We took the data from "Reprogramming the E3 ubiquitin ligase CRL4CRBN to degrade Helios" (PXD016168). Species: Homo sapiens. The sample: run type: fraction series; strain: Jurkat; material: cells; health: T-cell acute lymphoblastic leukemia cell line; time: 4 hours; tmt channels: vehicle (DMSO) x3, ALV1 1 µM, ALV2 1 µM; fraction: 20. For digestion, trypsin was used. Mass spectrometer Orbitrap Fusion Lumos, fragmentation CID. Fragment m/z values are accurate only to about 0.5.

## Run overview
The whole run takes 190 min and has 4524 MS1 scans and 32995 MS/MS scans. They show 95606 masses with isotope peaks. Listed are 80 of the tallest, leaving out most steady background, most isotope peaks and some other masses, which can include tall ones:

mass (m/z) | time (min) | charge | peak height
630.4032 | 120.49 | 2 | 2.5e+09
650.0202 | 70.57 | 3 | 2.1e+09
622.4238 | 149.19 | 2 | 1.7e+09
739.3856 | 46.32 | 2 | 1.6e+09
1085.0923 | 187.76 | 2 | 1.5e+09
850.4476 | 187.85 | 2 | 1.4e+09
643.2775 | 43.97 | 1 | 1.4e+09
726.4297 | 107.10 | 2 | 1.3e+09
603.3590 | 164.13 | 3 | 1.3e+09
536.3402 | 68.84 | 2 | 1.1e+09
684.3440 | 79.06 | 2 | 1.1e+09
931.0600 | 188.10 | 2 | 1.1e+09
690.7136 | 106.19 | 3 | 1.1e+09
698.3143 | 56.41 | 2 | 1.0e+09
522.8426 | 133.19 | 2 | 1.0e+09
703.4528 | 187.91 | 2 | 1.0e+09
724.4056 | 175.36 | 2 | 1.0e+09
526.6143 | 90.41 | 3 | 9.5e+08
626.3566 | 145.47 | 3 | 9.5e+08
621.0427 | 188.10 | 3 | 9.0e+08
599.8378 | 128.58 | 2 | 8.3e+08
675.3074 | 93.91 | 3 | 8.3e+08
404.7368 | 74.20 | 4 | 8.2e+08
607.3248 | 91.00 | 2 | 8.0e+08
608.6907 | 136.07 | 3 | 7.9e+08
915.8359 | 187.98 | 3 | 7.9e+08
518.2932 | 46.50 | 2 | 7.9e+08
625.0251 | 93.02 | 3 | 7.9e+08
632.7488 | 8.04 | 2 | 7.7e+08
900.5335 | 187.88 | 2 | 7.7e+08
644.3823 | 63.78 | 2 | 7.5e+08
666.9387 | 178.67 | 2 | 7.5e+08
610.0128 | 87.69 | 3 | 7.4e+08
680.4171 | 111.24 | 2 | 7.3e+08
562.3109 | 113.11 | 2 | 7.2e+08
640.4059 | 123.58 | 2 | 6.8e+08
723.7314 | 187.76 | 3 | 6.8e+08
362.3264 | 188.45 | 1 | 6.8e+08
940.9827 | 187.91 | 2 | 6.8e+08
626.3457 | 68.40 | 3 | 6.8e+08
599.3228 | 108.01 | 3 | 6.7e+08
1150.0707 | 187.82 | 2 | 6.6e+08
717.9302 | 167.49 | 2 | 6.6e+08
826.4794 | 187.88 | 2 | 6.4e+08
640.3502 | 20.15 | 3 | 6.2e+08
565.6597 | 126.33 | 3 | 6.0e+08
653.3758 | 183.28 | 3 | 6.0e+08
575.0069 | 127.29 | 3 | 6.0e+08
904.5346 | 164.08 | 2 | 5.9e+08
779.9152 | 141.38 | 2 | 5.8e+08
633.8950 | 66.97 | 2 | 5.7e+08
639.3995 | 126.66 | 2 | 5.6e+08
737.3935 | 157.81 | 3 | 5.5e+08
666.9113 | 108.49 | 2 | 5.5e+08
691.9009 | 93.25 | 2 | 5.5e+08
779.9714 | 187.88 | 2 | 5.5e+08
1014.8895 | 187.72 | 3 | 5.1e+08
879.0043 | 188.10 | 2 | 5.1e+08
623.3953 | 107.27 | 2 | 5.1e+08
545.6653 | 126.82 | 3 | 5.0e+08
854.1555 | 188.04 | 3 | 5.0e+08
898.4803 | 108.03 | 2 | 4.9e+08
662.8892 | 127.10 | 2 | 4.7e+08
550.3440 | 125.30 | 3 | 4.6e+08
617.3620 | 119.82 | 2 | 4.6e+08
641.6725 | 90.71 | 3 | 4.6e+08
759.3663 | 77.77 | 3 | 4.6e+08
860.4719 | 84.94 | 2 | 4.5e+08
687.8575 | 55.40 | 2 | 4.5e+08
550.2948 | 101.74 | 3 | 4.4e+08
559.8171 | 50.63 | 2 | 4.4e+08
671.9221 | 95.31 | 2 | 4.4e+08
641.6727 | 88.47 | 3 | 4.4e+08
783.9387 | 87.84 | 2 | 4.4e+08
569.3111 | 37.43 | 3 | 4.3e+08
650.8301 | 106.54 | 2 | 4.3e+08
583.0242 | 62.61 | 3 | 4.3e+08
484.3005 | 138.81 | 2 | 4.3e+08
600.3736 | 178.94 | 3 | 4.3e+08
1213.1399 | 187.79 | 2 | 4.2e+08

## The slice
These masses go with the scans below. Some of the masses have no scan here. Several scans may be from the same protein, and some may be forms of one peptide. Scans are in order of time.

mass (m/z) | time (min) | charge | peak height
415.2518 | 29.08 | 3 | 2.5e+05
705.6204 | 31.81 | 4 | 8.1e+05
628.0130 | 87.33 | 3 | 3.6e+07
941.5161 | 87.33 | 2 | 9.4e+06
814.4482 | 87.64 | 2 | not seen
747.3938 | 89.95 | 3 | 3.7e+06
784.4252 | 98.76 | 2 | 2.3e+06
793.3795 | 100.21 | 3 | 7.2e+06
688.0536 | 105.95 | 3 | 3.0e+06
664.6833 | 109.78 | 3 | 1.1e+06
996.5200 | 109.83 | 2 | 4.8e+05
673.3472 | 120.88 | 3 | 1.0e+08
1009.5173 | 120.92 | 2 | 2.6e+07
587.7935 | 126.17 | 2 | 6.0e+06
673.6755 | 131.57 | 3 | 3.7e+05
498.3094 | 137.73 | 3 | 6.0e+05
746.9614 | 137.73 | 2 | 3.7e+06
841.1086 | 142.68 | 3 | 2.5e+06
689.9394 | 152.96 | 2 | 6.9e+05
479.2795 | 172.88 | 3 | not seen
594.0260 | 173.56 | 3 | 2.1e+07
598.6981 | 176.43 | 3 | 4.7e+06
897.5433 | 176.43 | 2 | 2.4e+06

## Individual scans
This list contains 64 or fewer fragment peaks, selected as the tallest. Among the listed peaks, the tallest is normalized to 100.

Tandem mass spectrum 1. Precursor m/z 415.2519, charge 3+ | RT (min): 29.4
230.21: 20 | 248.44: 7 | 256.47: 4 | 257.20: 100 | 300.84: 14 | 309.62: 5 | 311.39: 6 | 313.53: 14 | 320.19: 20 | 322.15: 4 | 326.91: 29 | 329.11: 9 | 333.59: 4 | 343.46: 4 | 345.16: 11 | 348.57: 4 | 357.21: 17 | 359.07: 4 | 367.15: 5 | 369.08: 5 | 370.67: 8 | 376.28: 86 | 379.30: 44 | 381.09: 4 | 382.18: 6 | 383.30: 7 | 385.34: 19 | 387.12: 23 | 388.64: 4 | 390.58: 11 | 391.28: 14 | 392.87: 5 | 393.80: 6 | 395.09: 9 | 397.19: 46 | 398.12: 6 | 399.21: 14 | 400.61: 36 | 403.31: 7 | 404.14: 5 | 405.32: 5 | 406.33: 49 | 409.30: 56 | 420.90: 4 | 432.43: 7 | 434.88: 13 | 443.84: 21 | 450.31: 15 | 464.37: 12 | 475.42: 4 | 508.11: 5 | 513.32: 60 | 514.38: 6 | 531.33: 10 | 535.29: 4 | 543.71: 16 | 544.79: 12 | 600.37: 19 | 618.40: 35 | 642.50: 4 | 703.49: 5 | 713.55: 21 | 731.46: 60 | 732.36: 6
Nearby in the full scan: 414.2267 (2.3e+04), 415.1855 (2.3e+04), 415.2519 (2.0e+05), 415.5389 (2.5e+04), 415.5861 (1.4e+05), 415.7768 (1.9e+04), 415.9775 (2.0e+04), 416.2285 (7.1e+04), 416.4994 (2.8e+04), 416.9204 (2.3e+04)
Suggested sequence: (tmt)-DSVSLHK(tmt) 0.99
Peak identities:
- y1, 376.28
- y2, 513.32
- y2++, 257.20
- y4, 713.55
- y6++, 450.31
- b1, 345.16
- b3, 531.33
- b4, 618.40
- b5, 731.46
- b6++, 434.88
- b4-H2O, 600.37
- b4-H2O++ or y6+++, 300.84
- y4++ or b5-H2O++, 357.21
- precursor-H2O+++, 409.30
- y2 isotope, 514.38
- b5 isotope, 732.36

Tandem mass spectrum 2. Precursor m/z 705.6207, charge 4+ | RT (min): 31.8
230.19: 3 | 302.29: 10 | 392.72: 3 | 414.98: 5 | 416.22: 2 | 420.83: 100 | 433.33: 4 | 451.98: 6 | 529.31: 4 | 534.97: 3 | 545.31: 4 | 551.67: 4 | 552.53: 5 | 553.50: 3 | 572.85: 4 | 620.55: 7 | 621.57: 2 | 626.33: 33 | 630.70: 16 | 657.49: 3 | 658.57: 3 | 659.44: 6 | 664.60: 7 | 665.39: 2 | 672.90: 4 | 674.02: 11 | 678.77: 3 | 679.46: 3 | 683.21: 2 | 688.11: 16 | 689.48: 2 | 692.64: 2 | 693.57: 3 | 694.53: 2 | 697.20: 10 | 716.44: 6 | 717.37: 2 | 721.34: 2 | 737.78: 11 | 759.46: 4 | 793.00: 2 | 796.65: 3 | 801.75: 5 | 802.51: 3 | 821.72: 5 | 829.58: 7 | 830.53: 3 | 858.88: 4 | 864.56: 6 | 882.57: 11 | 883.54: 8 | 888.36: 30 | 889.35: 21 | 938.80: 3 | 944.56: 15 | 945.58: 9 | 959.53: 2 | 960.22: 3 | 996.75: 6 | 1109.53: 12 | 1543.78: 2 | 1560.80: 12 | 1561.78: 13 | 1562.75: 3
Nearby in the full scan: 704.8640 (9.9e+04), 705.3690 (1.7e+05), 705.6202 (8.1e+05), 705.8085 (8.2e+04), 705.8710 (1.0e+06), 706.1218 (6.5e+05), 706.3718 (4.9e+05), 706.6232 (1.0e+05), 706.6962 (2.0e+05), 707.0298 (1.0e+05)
Suggested sequence: (tmt)-GEENGIDC(cam)NQVDK(tmt)PSDR(me)GK(tmt) 0.90
Peak identities:
- y2, 433.33
- y3++, 302.29
- y6++, 451.98
- y7++, 630.70
- y8++, 688.11
- y9++, 737.78
- y10++, 801.75
- y12++, 938.80
- y12+++, 626.33
- b3, 545.31
- b4, 659.44
- b5, 716.44
- b6, 829.58
- b7, 944.56
- b10++, 674.02
- b12, 1560.80
- b13++, 959.53
- b16++, 1109.53
- b12-NH3, 1543.78
- b5 isotope, 717.37
- b6 isotope, 830.53
- b7 isotope, 945.58
- b12 isotope, 1561.78

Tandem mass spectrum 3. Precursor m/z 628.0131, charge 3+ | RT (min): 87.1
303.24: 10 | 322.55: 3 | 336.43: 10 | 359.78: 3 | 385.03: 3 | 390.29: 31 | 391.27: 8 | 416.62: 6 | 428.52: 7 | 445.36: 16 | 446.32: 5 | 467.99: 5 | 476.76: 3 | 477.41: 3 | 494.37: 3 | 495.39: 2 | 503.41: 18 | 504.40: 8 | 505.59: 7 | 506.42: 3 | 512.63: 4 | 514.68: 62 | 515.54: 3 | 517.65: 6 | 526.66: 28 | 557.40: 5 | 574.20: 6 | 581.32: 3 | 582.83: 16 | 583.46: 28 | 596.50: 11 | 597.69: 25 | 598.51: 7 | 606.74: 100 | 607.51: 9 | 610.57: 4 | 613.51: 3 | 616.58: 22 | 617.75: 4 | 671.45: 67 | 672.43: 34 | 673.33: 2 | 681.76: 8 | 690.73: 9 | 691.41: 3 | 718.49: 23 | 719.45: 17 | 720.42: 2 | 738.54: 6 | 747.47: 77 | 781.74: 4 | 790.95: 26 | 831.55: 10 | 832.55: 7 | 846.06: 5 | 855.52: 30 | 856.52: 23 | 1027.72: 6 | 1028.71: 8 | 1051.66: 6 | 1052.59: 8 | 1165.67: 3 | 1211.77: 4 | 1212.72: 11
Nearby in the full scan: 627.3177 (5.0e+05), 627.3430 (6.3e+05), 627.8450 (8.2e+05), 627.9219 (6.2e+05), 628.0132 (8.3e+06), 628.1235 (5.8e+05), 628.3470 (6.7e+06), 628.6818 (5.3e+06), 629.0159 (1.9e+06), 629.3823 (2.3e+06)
Suggested sequence: (tmt)-SQPEPSPVLSQLSQR 0.99
Peak identities:
- y2, 303.24
- y3, 390.29
- y4, 503.41
- y6, 718.49
- y6++, 359.78
- y7, 831.55
- y9, 1027.72
- y9++, 514.68
- y11, 1211.77
- y11++, 606.74
- b2, 445.36
- b4, 671.45
- b4++, 336.43
- b6, 855.52
- b8, 1051.66
- b8++, 526.66
- b9++, 582.83
- b11++, 690.73
- y5-H2O, 613.51
- y3 isotope, 391.27
- b2 isotope, 446.32
- y4 isotope, 504.40
- b4 isotope, 672.43

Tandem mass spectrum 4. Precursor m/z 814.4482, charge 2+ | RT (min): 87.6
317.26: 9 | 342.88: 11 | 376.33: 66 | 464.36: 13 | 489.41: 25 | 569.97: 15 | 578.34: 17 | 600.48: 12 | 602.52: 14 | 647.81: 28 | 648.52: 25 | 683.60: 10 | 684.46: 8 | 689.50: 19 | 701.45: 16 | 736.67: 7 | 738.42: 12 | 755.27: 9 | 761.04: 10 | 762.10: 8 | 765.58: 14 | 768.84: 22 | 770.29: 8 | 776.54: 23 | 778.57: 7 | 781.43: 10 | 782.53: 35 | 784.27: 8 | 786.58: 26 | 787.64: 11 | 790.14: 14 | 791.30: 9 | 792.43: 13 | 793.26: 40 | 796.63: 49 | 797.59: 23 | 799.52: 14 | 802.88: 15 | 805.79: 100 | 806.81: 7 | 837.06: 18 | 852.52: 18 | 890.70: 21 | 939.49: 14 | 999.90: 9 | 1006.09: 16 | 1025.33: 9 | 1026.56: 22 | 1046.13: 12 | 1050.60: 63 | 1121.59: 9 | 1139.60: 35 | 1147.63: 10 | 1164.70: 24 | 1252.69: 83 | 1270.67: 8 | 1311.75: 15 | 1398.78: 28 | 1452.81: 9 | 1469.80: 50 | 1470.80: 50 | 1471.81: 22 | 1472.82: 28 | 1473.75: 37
Suggested sequence: (tmt)-SFNC(cam)NSSLIK(tmt) 0.99
Peak identities:
- y1, 376.33
- y2, 489.41
- y3, 602.52
- y4, 689.50
- y5, 776.54
- y6, 890.70
- y7, 1050.60
- y8, 1164.70
- y9, 1311.75
- b1, 317.26
- b2, 464.36
- b3, 578.34
- b4, 738.42
- b5, 852.52
- b6, 939.49
- b7, 1026.56
- b8, 1139.60
- b9, 1252.69
- y8-NH3, 1147.63
- b8-H2O, 1121.59
- precursor-H2O++, 805.79

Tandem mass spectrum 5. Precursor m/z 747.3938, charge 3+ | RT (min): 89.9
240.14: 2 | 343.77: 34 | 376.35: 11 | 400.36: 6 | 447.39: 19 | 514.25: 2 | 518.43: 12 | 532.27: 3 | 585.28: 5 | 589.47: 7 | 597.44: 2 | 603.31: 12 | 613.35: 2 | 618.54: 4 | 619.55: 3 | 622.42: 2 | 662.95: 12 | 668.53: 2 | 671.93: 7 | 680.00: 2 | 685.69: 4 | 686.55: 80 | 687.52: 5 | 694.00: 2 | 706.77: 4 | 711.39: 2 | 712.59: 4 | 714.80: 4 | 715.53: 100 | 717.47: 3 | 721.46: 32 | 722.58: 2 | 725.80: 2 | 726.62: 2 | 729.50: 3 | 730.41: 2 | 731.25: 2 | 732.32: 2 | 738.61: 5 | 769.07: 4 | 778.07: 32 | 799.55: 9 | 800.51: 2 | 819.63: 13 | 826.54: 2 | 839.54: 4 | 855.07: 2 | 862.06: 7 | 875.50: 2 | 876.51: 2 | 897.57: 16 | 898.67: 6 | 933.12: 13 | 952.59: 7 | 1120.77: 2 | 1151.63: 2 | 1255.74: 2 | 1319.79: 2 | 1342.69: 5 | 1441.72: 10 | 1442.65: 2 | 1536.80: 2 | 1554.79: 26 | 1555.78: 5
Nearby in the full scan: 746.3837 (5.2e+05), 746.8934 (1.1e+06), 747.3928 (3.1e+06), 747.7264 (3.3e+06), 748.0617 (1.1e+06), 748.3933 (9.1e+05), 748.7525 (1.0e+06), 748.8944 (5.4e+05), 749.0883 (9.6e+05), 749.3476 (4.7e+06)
Suggested sequence: EESADAPVDQNSVVIPAAAK(tmt) 0.99
Peak identities:
- y1, 376.35
- y2, 447.39
- y3, 518.43
- y4, 589.47
- y5, 686.55
- y5++, 343.77
- y6, 799.55
- y14++, 819.63
- y15++, 855.07
- b5, 532.27
- b6, 603.31
- b13, 1342.69
- b13++, 671.93
- b14, 1441.72
- b15, 1554.79
- b15++, 778.07
- b16++, 826.54
- b17++, 862.06
- b18++, 897.57
- b19++, 933.12
- b6-H2O, 585.28
- b13-H2O++, 662.95
- b15-H2O++, 769.07
- y12++ or b14++, 721.46
- y5 isotope, 687.52
- y6 isotope, 800.51
- b14 isotope, 1442.65
- b15 isotope, 1555.78

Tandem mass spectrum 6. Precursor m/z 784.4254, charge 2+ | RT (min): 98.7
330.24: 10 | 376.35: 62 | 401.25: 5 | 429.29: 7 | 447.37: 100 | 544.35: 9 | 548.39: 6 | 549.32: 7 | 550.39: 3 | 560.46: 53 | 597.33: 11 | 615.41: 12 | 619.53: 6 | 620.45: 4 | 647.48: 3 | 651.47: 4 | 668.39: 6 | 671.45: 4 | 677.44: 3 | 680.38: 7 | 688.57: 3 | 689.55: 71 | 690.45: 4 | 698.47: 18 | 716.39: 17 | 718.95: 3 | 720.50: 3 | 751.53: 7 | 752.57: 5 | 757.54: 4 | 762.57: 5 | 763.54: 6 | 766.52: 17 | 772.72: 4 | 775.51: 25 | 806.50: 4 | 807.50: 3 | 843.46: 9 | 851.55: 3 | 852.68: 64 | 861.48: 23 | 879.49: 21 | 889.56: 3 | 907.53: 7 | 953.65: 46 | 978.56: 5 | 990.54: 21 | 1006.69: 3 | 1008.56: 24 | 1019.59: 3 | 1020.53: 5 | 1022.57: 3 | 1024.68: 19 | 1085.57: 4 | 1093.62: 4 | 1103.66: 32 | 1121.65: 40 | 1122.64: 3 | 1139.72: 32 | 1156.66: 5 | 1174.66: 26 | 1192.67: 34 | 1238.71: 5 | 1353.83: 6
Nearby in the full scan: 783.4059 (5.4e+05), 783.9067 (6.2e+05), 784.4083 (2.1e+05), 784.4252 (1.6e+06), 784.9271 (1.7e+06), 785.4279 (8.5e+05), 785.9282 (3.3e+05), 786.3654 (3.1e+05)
Suggested sequence: TLDVDATYEIAK(tmt) 0.99
Peak identities:
- y1, 376.35
- y2, 447.37
- y3, 560.46
- y4, 689.55
- y5, 852.68
- y6, 953.65
- y7, 1024.68
- y8, 1139.72
- y9, 1238.71
- y10, 1353.83
- y10++, 677.44
- b3, 330.24
- b4, 429.29
- b5, 544.35
- b6, 615.41
- b7, 716.39
- b8, 879.49
- b9, 1008.56
- b10, 1121.65
- b11, 1192.67
- y4-H2O, 671.45
- y7-H2O, 1006.69
- b6-H2O, 597.33
- b7-H2O, 698.47
- b8-H2O, 861.48
- b9-H2O, 990.54
- b10-H2O, 1103.66
- b11-H2O, 1174.66
- a4, 401.25
- a8, 851.55
- a10, 1093.62
- precursor-H2O++, 775.51
- y4 isotope, 690.45

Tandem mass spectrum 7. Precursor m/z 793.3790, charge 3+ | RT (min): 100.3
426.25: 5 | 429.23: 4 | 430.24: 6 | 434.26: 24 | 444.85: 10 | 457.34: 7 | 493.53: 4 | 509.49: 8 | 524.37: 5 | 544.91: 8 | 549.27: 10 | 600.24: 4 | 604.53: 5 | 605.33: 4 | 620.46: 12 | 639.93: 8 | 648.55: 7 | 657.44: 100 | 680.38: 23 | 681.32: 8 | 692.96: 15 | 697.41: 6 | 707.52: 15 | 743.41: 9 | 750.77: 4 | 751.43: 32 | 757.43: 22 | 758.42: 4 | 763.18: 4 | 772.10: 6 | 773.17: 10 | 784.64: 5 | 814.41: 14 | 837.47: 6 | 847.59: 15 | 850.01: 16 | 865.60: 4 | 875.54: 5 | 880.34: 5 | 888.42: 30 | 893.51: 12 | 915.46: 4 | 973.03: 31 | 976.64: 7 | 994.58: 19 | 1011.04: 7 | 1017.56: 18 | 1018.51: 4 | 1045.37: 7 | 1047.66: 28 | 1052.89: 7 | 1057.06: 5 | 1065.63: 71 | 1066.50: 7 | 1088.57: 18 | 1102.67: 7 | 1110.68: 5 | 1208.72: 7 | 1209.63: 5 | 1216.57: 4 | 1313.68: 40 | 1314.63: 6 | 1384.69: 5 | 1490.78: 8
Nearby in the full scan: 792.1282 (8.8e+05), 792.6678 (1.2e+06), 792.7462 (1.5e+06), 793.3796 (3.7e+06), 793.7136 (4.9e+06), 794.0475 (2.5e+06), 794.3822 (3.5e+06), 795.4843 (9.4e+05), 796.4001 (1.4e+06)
Suggested sequence: (tmt)-QVYSWTAPQAEHAMDC(cam)VR 0.99
Peak identities:
- y3, 434.26
- y4, 549.27
- y5, 680.38
- y6, 751.43
- y7, 888.42
- y7++, 444.85
- y8, 1017.56
- y8++, 509.49
- y9, 1088.57
- y9++, 544.91
- y10, 1216.57
- y11, 1313.68
- y11++, 657.44
- y12, 1384.69
- y12++, 692.96
- y13++, 743.41
- y17++, 1011.04
- b2, 457.34
- b3, 620.46
- b4, 707.52
- b5, 893.51
- b6, 994.58
- b7, 1065.63
- b11, 1490.78
- b12++, 814.41
- b13++, 850.01
- b14++, 915.46
- b15++, 973.03
- b17++, 1102.67
- b5-H2O, 875.54
- b6-H2O, 976.64
- b7-H2O, 1047.66
- a5, 865.60
- y5 isotope, 681.32
- y8 isotope, 1018.51
- b7 isotope, 1066.50
- y11 isotope, 1314.63

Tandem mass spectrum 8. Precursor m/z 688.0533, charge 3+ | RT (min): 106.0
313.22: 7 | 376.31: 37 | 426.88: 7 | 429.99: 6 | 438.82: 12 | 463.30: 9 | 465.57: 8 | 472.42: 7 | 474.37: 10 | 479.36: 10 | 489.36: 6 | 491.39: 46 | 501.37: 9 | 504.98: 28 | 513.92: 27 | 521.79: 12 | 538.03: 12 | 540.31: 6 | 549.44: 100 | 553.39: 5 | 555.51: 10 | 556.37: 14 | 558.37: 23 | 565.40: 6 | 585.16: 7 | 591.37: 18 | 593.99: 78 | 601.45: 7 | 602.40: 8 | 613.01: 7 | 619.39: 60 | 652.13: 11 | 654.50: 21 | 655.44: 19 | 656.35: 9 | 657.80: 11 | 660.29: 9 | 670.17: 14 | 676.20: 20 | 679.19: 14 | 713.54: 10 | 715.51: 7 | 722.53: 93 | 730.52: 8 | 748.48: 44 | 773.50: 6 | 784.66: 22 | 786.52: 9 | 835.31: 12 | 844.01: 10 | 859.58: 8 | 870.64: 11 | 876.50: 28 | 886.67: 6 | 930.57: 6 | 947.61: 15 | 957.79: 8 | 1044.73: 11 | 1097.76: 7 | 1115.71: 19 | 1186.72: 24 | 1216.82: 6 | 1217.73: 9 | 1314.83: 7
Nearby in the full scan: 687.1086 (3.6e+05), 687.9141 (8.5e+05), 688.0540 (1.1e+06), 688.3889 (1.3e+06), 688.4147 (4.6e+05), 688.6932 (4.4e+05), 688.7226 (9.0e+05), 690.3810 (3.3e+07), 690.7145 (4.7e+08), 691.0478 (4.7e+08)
Suggested sequence: (tmt)-LLVVSESSAAQEQDK(tmt) 0.99
Peak identities:
- y1, 376.31
- y2, 491.39
- y3, 619.39
- y4, 748.48
- y5, 876.50
- y5++, 438.82
- y6, 947.61
- y8++, 553.39
- b3, 555.51
- b4, 654.50
- b6, 870.64
- b7, 957.79
- b7++, 479.36
- b8, 1044.73
- b9, 1115.71
- b9++, 558.37
- b10, 1186.72
- b10++, 593.99
- b11, 1314.83
- b11++, 657.80
- b12++, 722.53
- b13++, 786.52
- b14++, 844.01
- y3-H2O, 601.45
- y3-NH3, 602.40
- y4-H2O, 730.52
- y6-NH3, 930.57
- b8-H2O++, 513.92
- b9-H2O, 1097.76
- b9-H2O++, 549.44
- y6++ or y2-NH3, 474.37
- a5 or b12-H2O++, 713.54

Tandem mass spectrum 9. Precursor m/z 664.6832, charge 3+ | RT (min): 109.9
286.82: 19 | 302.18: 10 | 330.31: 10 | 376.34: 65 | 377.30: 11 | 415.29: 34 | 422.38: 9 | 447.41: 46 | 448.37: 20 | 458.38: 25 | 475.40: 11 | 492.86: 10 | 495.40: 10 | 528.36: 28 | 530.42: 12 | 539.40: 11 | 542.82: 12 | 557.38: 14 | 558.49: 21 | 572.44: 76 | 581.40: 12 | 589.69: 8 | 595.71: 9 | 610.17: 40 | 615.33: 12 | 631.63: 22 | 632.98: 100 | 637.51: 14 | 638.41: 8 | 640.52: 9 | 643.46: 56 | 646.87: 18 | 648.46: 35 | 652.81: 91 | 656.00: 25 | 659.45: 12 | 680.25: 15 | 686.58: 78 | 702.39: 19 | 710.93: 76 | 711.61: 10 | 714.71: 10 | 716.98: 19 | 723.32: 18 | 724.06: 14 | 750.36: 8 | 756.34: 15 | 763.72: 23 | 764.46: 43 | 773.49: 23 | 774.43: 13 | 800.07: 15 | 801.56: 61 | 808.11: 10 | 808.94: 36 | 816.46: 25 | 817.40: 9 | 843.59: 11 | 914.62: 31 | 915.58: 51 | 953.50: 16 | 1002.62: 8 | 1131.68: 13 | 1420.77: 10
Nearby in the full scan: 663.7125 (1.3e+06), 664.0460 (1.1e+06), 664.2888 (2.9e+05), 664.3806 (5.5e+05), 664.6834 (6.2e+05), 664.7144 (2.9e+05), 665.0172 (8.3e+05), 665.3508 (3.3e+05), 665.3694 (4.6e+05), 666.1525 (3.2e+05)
Suggested sequence: (tmt)-EWN(deam)GVVSESDSPVK(tmt) 0.95
Peak identities:
- y1, 376.34
- y2, 475.40
- y3, 572.44
- y3++, 286.82
- y4, 659.45
- y4++, 330.31
- y8++, 539.40
- b5, 816.46
- b6, 915.58
- b7, 1002.62
- b8, 1131.68
- b9++, 610.17
- b11, 1420.77
- b11++, 710.93
- b13++, 808.94
- y6-H2O, 843.59
- b7-H2O++, 492.86
- b8-H2O++, 557.38
- b12-H2O++, 750.36
- b13-H2O++, 800.07
- y2-NH3 or b6++, 458.38
- y1 isotope, 377.30

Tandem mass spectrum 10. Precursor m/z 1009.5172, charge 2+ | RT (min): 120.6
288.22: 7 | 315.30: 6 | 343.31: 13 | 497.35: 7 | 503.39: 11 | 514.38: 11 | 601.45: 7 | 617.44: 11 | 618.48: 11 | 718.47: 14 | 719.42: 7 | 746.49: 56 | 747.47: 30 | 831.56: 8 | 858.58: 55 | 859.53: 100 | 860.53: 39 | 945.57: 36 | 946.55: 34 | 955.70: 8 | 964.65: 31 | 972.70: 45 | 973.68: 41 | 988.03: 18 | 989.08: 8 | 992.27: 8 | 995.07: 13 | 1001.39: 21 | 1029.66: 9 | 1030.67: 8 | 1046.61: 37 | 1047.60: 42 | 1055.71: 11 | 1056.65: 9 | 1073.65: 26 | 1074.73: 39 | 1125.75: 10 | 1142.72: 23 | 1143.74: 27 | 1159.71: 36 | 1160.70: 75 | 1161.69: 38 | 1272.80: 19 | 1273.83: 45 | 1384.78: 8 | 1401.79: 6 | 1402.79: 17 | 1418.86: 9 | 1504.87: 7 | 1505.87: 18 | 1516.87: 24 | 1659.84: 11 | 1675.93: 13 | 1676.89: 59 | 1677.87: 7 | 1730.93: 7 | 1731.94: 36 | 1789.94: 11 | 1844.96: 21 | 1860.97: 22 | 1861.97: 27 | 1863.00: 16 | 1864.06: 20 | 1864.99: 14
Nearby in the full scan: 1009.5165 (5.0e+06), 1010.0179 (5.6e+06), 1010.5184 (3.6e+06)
Suggested sequence: (tmt)-IC(cam)NEILTSPC(cam)SPEIR 0.99
Peak identities:
- y2, 288.22
- y4, 514.38
- y5, 601.45
- y7, 858.58
- y8, 945.57
- y9, 1046.61
- y10, 1159.71
- y11, 1272.80
- y12, 1401.79
- y14, 1675.93
- b1, 343.31
- b2, 503.39
- b3, 617.44
- b4, 746.49
- b5, 859.53
- b6, 972.70
- b7, 1073.65
- b8, 1160.70
- b11, 1504.87
- b13, 1730.93
- y4-NH3, 497.35
- y9-NH3, 1029.66
- y12-NH3, 1384.78
- b6-NH3, 955.70
- b7-H2O, 1055.71
- b8-H2O, 1142.72
- b8-NH3, 1143.74
- a1, 315.30
- a4, 718.47
- a5, 831.56
- precursor-NH3++, 1001.39
- b4 isotope, 747.47
- b5 isotope, 860.53
- b8 isotope, 1161.69

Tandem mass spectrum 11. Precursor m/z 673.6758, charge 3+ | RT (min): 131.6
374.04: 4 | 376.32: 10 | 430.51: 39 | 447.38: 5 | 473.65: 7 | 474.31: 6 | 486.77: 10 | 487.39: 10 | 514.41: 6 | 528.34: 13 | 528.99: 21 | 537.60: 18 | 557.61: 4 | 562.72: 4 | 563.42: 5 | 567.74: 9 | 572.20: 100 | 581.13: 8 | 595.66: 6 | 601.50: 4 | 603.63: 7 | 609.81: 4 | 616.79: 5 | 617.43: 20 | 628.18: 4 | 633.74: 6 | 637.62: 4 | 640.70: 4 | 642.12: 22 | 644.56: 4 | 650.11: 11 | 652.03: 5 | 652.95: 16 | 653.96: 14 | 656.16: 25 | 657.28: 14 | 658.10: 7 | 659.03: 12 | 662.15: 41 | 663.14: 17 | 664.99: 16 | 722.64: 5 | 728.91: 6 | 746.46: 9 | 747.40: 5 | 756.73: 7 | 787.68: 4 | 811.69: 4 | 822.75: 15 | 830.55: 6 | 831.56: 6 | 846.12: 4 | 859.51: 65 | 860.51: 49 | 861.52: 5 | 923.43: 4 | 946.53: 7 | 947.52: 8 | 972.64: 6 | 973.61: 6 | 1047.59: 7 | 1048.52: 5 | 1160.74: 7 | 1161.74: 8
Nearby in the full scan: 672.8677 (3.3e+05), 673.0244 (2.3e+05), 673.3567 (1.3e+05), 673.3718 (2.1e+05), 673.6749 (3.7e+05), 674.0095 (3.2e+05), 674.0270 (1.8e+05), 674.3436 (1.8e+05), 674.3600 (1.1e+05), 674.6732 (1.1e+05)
Suggested sequence: no confident match

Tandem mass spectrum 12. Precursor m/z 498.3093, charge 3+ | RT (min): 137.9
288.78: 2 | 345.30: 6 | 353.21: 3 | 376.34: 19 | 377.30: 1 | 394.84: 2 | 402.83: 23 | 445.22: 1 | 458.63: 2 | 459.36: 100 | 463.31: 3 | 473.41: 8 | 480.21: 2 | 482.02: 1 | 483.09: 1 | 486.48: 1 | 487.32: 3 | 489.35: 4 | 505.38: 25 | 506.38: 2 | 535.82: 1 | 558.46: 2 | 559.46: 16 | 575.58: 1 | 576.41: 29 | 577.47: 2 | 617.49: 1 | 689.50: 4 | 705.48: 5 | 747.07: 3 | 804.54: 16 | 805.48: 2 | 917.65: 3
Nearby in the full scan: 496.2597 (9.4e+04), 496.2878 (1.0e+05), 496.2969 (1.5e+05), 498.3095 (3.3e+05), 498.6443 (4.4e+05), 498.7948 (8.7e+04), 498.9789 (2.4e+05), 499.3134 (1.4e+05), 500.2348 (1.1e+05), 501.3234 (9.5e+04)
Suggested sequence: (tmt)-LAYQVLAEK(tmt) 0.99
Peak identities:
- y1, 376.34
- y2, 505.38
- y3, 576.41
- y4, 689.50
- y4++, 345.30
- y5++, 394.84
- b4, 705.48
- b4++, 353.21
- b5, 804.54
- b5++, 402.83
- b6, 917.65
- y2-H2O, 487.32
- y3-H2O, 558.46
- y1 isotope, 377.30
- y2 isotope, 506.38
- b5 isotope, 805.48

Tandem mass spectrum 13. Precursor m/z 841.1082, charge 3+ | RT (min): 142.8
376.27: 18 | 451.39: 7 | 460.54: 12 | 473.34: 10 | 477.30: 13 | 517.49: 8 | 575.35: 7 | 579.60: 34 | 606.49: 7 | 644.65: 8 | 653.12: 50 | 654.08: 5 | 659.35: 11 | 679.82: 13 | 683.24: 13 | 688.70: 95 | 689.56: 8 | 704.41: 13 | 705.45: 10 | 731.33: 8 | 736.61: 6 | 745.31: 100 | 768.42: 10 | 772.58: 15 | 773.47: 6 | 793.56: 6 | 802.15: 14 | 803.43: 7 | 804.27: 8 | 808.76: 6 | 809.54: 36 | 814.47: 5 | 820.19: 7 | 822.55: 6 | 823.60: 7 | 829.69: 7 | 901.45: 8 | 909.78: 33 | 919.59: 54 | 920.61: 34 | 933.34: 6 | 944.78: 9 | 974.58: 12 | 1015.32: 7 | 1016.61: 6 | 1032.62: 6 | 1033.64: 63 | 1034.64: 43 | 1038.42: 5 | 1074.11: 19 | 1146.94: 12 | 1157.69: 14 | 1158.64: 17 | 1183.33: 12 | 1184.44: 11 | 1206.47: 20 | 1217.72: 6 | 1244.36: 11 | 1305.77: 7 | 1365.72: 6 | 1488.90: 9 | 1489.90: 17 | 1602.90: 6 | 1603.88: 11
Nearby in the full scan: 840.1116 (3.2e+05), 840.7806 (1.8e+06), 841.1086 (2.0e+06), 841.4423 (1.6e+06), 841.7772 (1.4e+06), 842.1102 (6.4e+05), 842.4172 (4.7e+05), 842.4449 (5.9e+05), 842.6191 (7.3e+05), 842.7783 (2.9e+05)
Suggested sequence: (tmt)-GAMAVIDGNVM(ox)AINPSEETK(tmt) 0.99
Peak identities:
- y1, 376.27
- y2, 477.30
- y3, 606.49
- y5, 822.55
- y6, 919.59
- y6++, 460.54
- y7, 1033.64
- y7++, 517.49
- y9, 1217.72
- y10++, 683.24
- b5, 659.35
- b6, 772.58
- b10, 1157.69
- b10++, 579.60
- b11++, 653.12
- b12++, 688.70
- b13, 1488.90
- b13++, 745.31
- b14, 1602.90
- b14++, 802.15
- y7-NH3, 1016.61
- b6 isotope, 773.47
- y6 isotope, 920.61
- y7 isotope, 1034.64

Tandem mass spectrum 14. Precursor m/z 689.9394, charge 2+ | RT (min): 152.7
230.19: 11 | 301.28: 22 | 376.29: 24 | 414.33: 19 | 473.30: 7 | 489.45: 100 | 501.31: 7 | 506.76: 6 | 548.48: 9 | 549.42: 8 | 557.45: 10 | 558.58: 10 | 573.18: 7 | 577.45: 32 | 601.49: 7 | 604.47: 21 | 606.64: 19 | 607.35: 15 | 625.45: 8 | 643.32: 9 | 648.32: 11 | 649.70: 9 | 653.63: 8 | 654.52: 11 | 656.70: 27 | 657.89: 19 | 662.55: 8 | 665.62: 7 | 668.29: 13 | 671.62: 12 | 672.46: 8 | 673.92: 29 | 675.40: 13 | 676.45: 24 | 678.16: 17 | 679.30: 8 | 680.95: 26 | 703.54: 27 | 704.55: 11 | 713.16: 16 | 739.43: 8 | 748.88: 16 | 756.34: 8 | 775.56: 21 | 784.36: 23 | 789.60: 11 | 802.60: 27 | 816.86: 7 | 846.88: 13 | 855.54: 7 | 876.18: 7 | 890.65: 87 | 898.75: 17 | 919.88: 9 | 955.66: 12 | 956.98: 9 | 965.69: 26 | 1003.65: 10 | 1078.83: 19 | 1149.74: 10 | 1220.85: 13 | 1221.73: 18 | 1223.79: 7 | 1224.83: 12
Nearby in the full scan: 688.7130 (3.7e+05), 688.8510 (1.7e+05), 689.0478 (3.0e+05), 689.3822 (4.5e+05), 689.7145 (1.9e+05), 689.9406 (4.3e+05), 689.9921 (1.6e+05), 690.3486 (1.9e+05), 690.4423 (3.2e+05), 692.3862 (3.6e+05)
Suggested sequence: (tmt)-ALYVVDLK(tmt) 0.99
Peak identities:
- y1, 376.29
- y2, 489.45
- y3, 604.47
- y4, 703.54
- y5, 802.60
- y6, 965.69
- y7, 1078.83
- b1, 301.28
- b2, 414.33
- b3, 577.45
- b4, 676.45
- b5, 775.56
- b6, 890.65
- b7, 1003.65
- precursor-H2O++, 680.95
- y4 isotope, 704.55

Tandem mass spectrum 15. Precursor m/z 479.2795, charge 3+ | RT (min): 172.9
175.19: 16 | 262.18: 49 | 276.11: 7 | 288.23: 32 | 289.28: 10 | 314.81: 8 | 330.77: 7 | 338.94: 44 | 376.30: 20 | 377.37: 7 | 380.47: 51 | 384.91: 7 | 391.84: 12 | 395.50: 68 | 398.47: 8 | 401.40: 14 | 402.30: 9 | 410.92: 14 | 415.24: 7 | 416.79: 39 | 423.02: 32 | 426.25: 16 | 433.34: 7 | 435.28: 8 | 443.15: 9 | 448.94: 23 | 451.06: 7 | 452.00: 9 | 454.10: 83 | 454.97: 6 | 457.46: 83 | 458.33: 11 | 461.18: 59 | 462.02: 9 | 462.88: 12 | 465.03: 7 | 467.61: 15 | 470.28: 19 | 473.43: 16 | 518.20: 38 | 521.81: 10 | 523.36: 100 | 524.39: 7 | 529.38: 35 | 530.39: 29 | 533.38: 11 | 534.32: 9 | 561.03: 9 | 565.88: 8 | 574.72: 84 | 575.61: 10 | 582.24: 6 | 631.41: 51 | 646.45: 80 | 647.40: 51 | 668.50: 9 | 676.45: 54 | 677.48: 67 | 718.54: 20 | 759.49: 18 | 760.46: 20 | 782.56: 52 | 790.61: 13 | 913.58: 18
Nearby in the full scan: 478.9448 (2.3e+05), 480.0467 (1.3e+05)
Suggested sequence: (tmt)-FHRVHGANIR 0.85
Peak identities:
- y1, 175.19
- y2, 288.23
- b5++, 454.10
- b7++, 518.20
- b8++, 574.72
- b9++, 631.41
- b8-H2O++, 565.88

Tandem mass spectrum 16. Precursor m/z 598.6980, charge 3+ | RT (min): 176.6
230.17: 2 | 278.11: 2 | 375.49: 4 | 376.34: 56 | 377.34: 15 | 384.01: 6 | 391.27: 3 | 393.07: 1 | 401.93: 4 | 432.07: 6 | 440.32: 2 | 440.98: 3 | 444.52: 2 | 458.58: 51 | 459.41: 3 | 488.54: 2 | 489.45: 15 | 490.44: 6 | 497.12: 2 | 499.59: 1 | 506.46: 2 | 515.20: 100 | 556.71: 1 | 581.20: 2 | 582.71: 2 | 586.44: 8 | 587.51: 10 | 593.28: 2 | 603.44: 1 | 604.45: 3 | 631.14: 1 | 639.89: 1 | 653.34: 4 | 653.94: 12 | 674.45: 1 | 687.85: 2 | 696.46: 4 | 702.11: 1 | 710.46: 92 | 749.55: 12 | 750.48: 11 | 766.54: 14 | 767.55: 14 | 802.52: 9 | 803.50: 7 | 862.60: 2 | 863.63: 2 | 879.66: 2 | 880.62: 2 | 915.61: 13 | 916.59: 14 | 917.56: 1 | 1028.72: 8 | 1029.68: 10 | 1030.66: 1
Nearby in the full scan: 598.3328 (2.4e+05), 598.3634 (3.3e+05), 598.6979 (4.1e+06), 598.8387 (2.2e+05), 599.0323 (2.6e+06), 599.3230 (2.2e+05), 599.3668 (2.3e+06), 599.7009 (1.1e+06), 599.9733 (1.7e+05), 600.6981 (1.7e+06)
Suggested sequence: (tmt)-LTTEQILYNIK(tmt) 0.99
Peak identities:
- y1, 376.34
- y2, 489.45
- y4, 766.54
- y4++, 384.01
- y5++, 440.32
- b5, 802.52
- b5++, 401.93
- b6, 915.61
- b6++, 458.58
- b7, 1028.72
- b7++, 515.20
- b9++, 653.34
- y3-NH3, 586.44
- y4-NH3, 749.55
- y5-NH3, 862.60
- b8-H2O++, 587.51
- y1 isotope, 377.34
- y2 isotope, 490.44

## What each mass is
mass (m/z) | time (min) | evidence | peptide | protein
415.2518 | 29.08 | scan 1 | (tmt)-DSVSLHK(tmt) | USP24
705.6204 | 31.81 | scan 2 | (tmt)-GEENGIDC(cam)NQVDK(tmt)PSDR(me)GK(tmt) | UBAP2
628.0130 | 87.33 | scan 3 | (tmt)-SQPEPSPVLSQLSQR | UBAP2
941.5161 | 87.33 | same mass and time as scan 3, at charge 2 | (tmt)-SQPEPSPVLSQLSQR | UBAP2
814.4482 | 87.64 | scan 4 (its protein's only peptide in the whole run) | (tmt)-SFNC(cam)NSSLIK(tmt) | ZNF792 (rests on one peptide)
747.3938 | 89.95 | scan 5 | EESADAPVDQNSVVIPAAAK(tmt) | AKAP13
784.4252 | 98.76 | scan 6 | TLDVDATYEIAK(tmt) | LIG1
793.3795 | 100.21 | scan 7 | (tmt)-QVYSWTAPQAEHAMDC(cam)VR | CLUH
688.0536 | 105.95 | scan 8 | (tmt)-LLVVSESSAAQEQDK(tmt) | AKAP13
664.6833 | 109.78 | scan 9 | (tmt)-EWN(deam)GVVSESDSPVK(tmt) | LIG1
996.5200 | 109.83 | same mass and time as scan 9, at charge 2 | (tmt)-EWN(deam)GVVSESDSPVK(tmt) | LIG1
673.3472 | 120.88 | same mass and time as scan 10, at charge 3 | (tmt)-IC(cam)NEILTSPC(cam)SPEIR | NCAPG
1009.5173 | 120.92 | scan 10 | (tmt)-IC(cam)NEILTSPC(cam)SPEIR | NCAPG
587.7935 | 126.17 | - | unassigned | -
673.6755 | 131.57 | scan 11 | unassigned | -
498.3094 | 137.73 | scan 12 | (tmt)-LAYQVLAEK(tmt) | NCAPG
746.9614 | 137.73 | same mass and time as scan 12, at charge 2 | (tmt)-LAYQVLAEK(tmt) | NCAPG
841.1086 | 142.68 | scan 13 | (tmt)-GAMAVIDGNVM(ox)AINPSEETK(tmt) | CLUH
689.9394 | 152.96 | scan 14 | (tmt)-ALYVVDLK(tmt) | UGGT1 (or a close relative)
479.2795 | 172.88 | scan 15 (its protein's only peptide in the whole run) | (tmt)-FHRVHGANIR | NEURL2 (rests on one peptide)
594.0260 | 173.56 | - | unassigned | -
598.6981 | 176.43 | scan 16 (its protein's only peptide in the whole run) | (tmt)-LTTEQILYNIK(tmt) | AKIRIN2 (rests on one peptide)
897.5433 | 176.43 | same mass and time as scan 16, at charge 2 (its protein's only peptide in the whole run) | (tmt)-LTTEQILYNIK(tmt) | AKIRIN2 (rests on one peptide)

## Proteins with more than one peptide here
- Scans 2 and 3: 2 peptides of Ubiquitin-associated protein 2 (UBAP2, Q5T6F2). These scans cover residues 150-168 and 427-441 of its 1119 residues.
- Scans 5 and 8: 2 peptides of A-kinase anchor protein 13 (AKAP13, Q12802). These scans cover residues 575-594 and 914-928 of its 2813 residues.
- Scans 6 and 9: 2 peptides of DNA ligase 1 (LIG1, P18858). These scans cover residues 41-54 and 726-737 of its 919 residues.
- Scans 7 and 13: 2 peptides of Clustered mitochondria protein homolog (CLUH, O75153). These scans cover residues 318-335 and 396-415 of its 1309 residues.
- Scans 10 and 12: 2 peptides of Condensin complex subunit 3 (NCAPG, Q9BPX3). These scans cover residues 227-235 and 834-848 of its 1015 residues.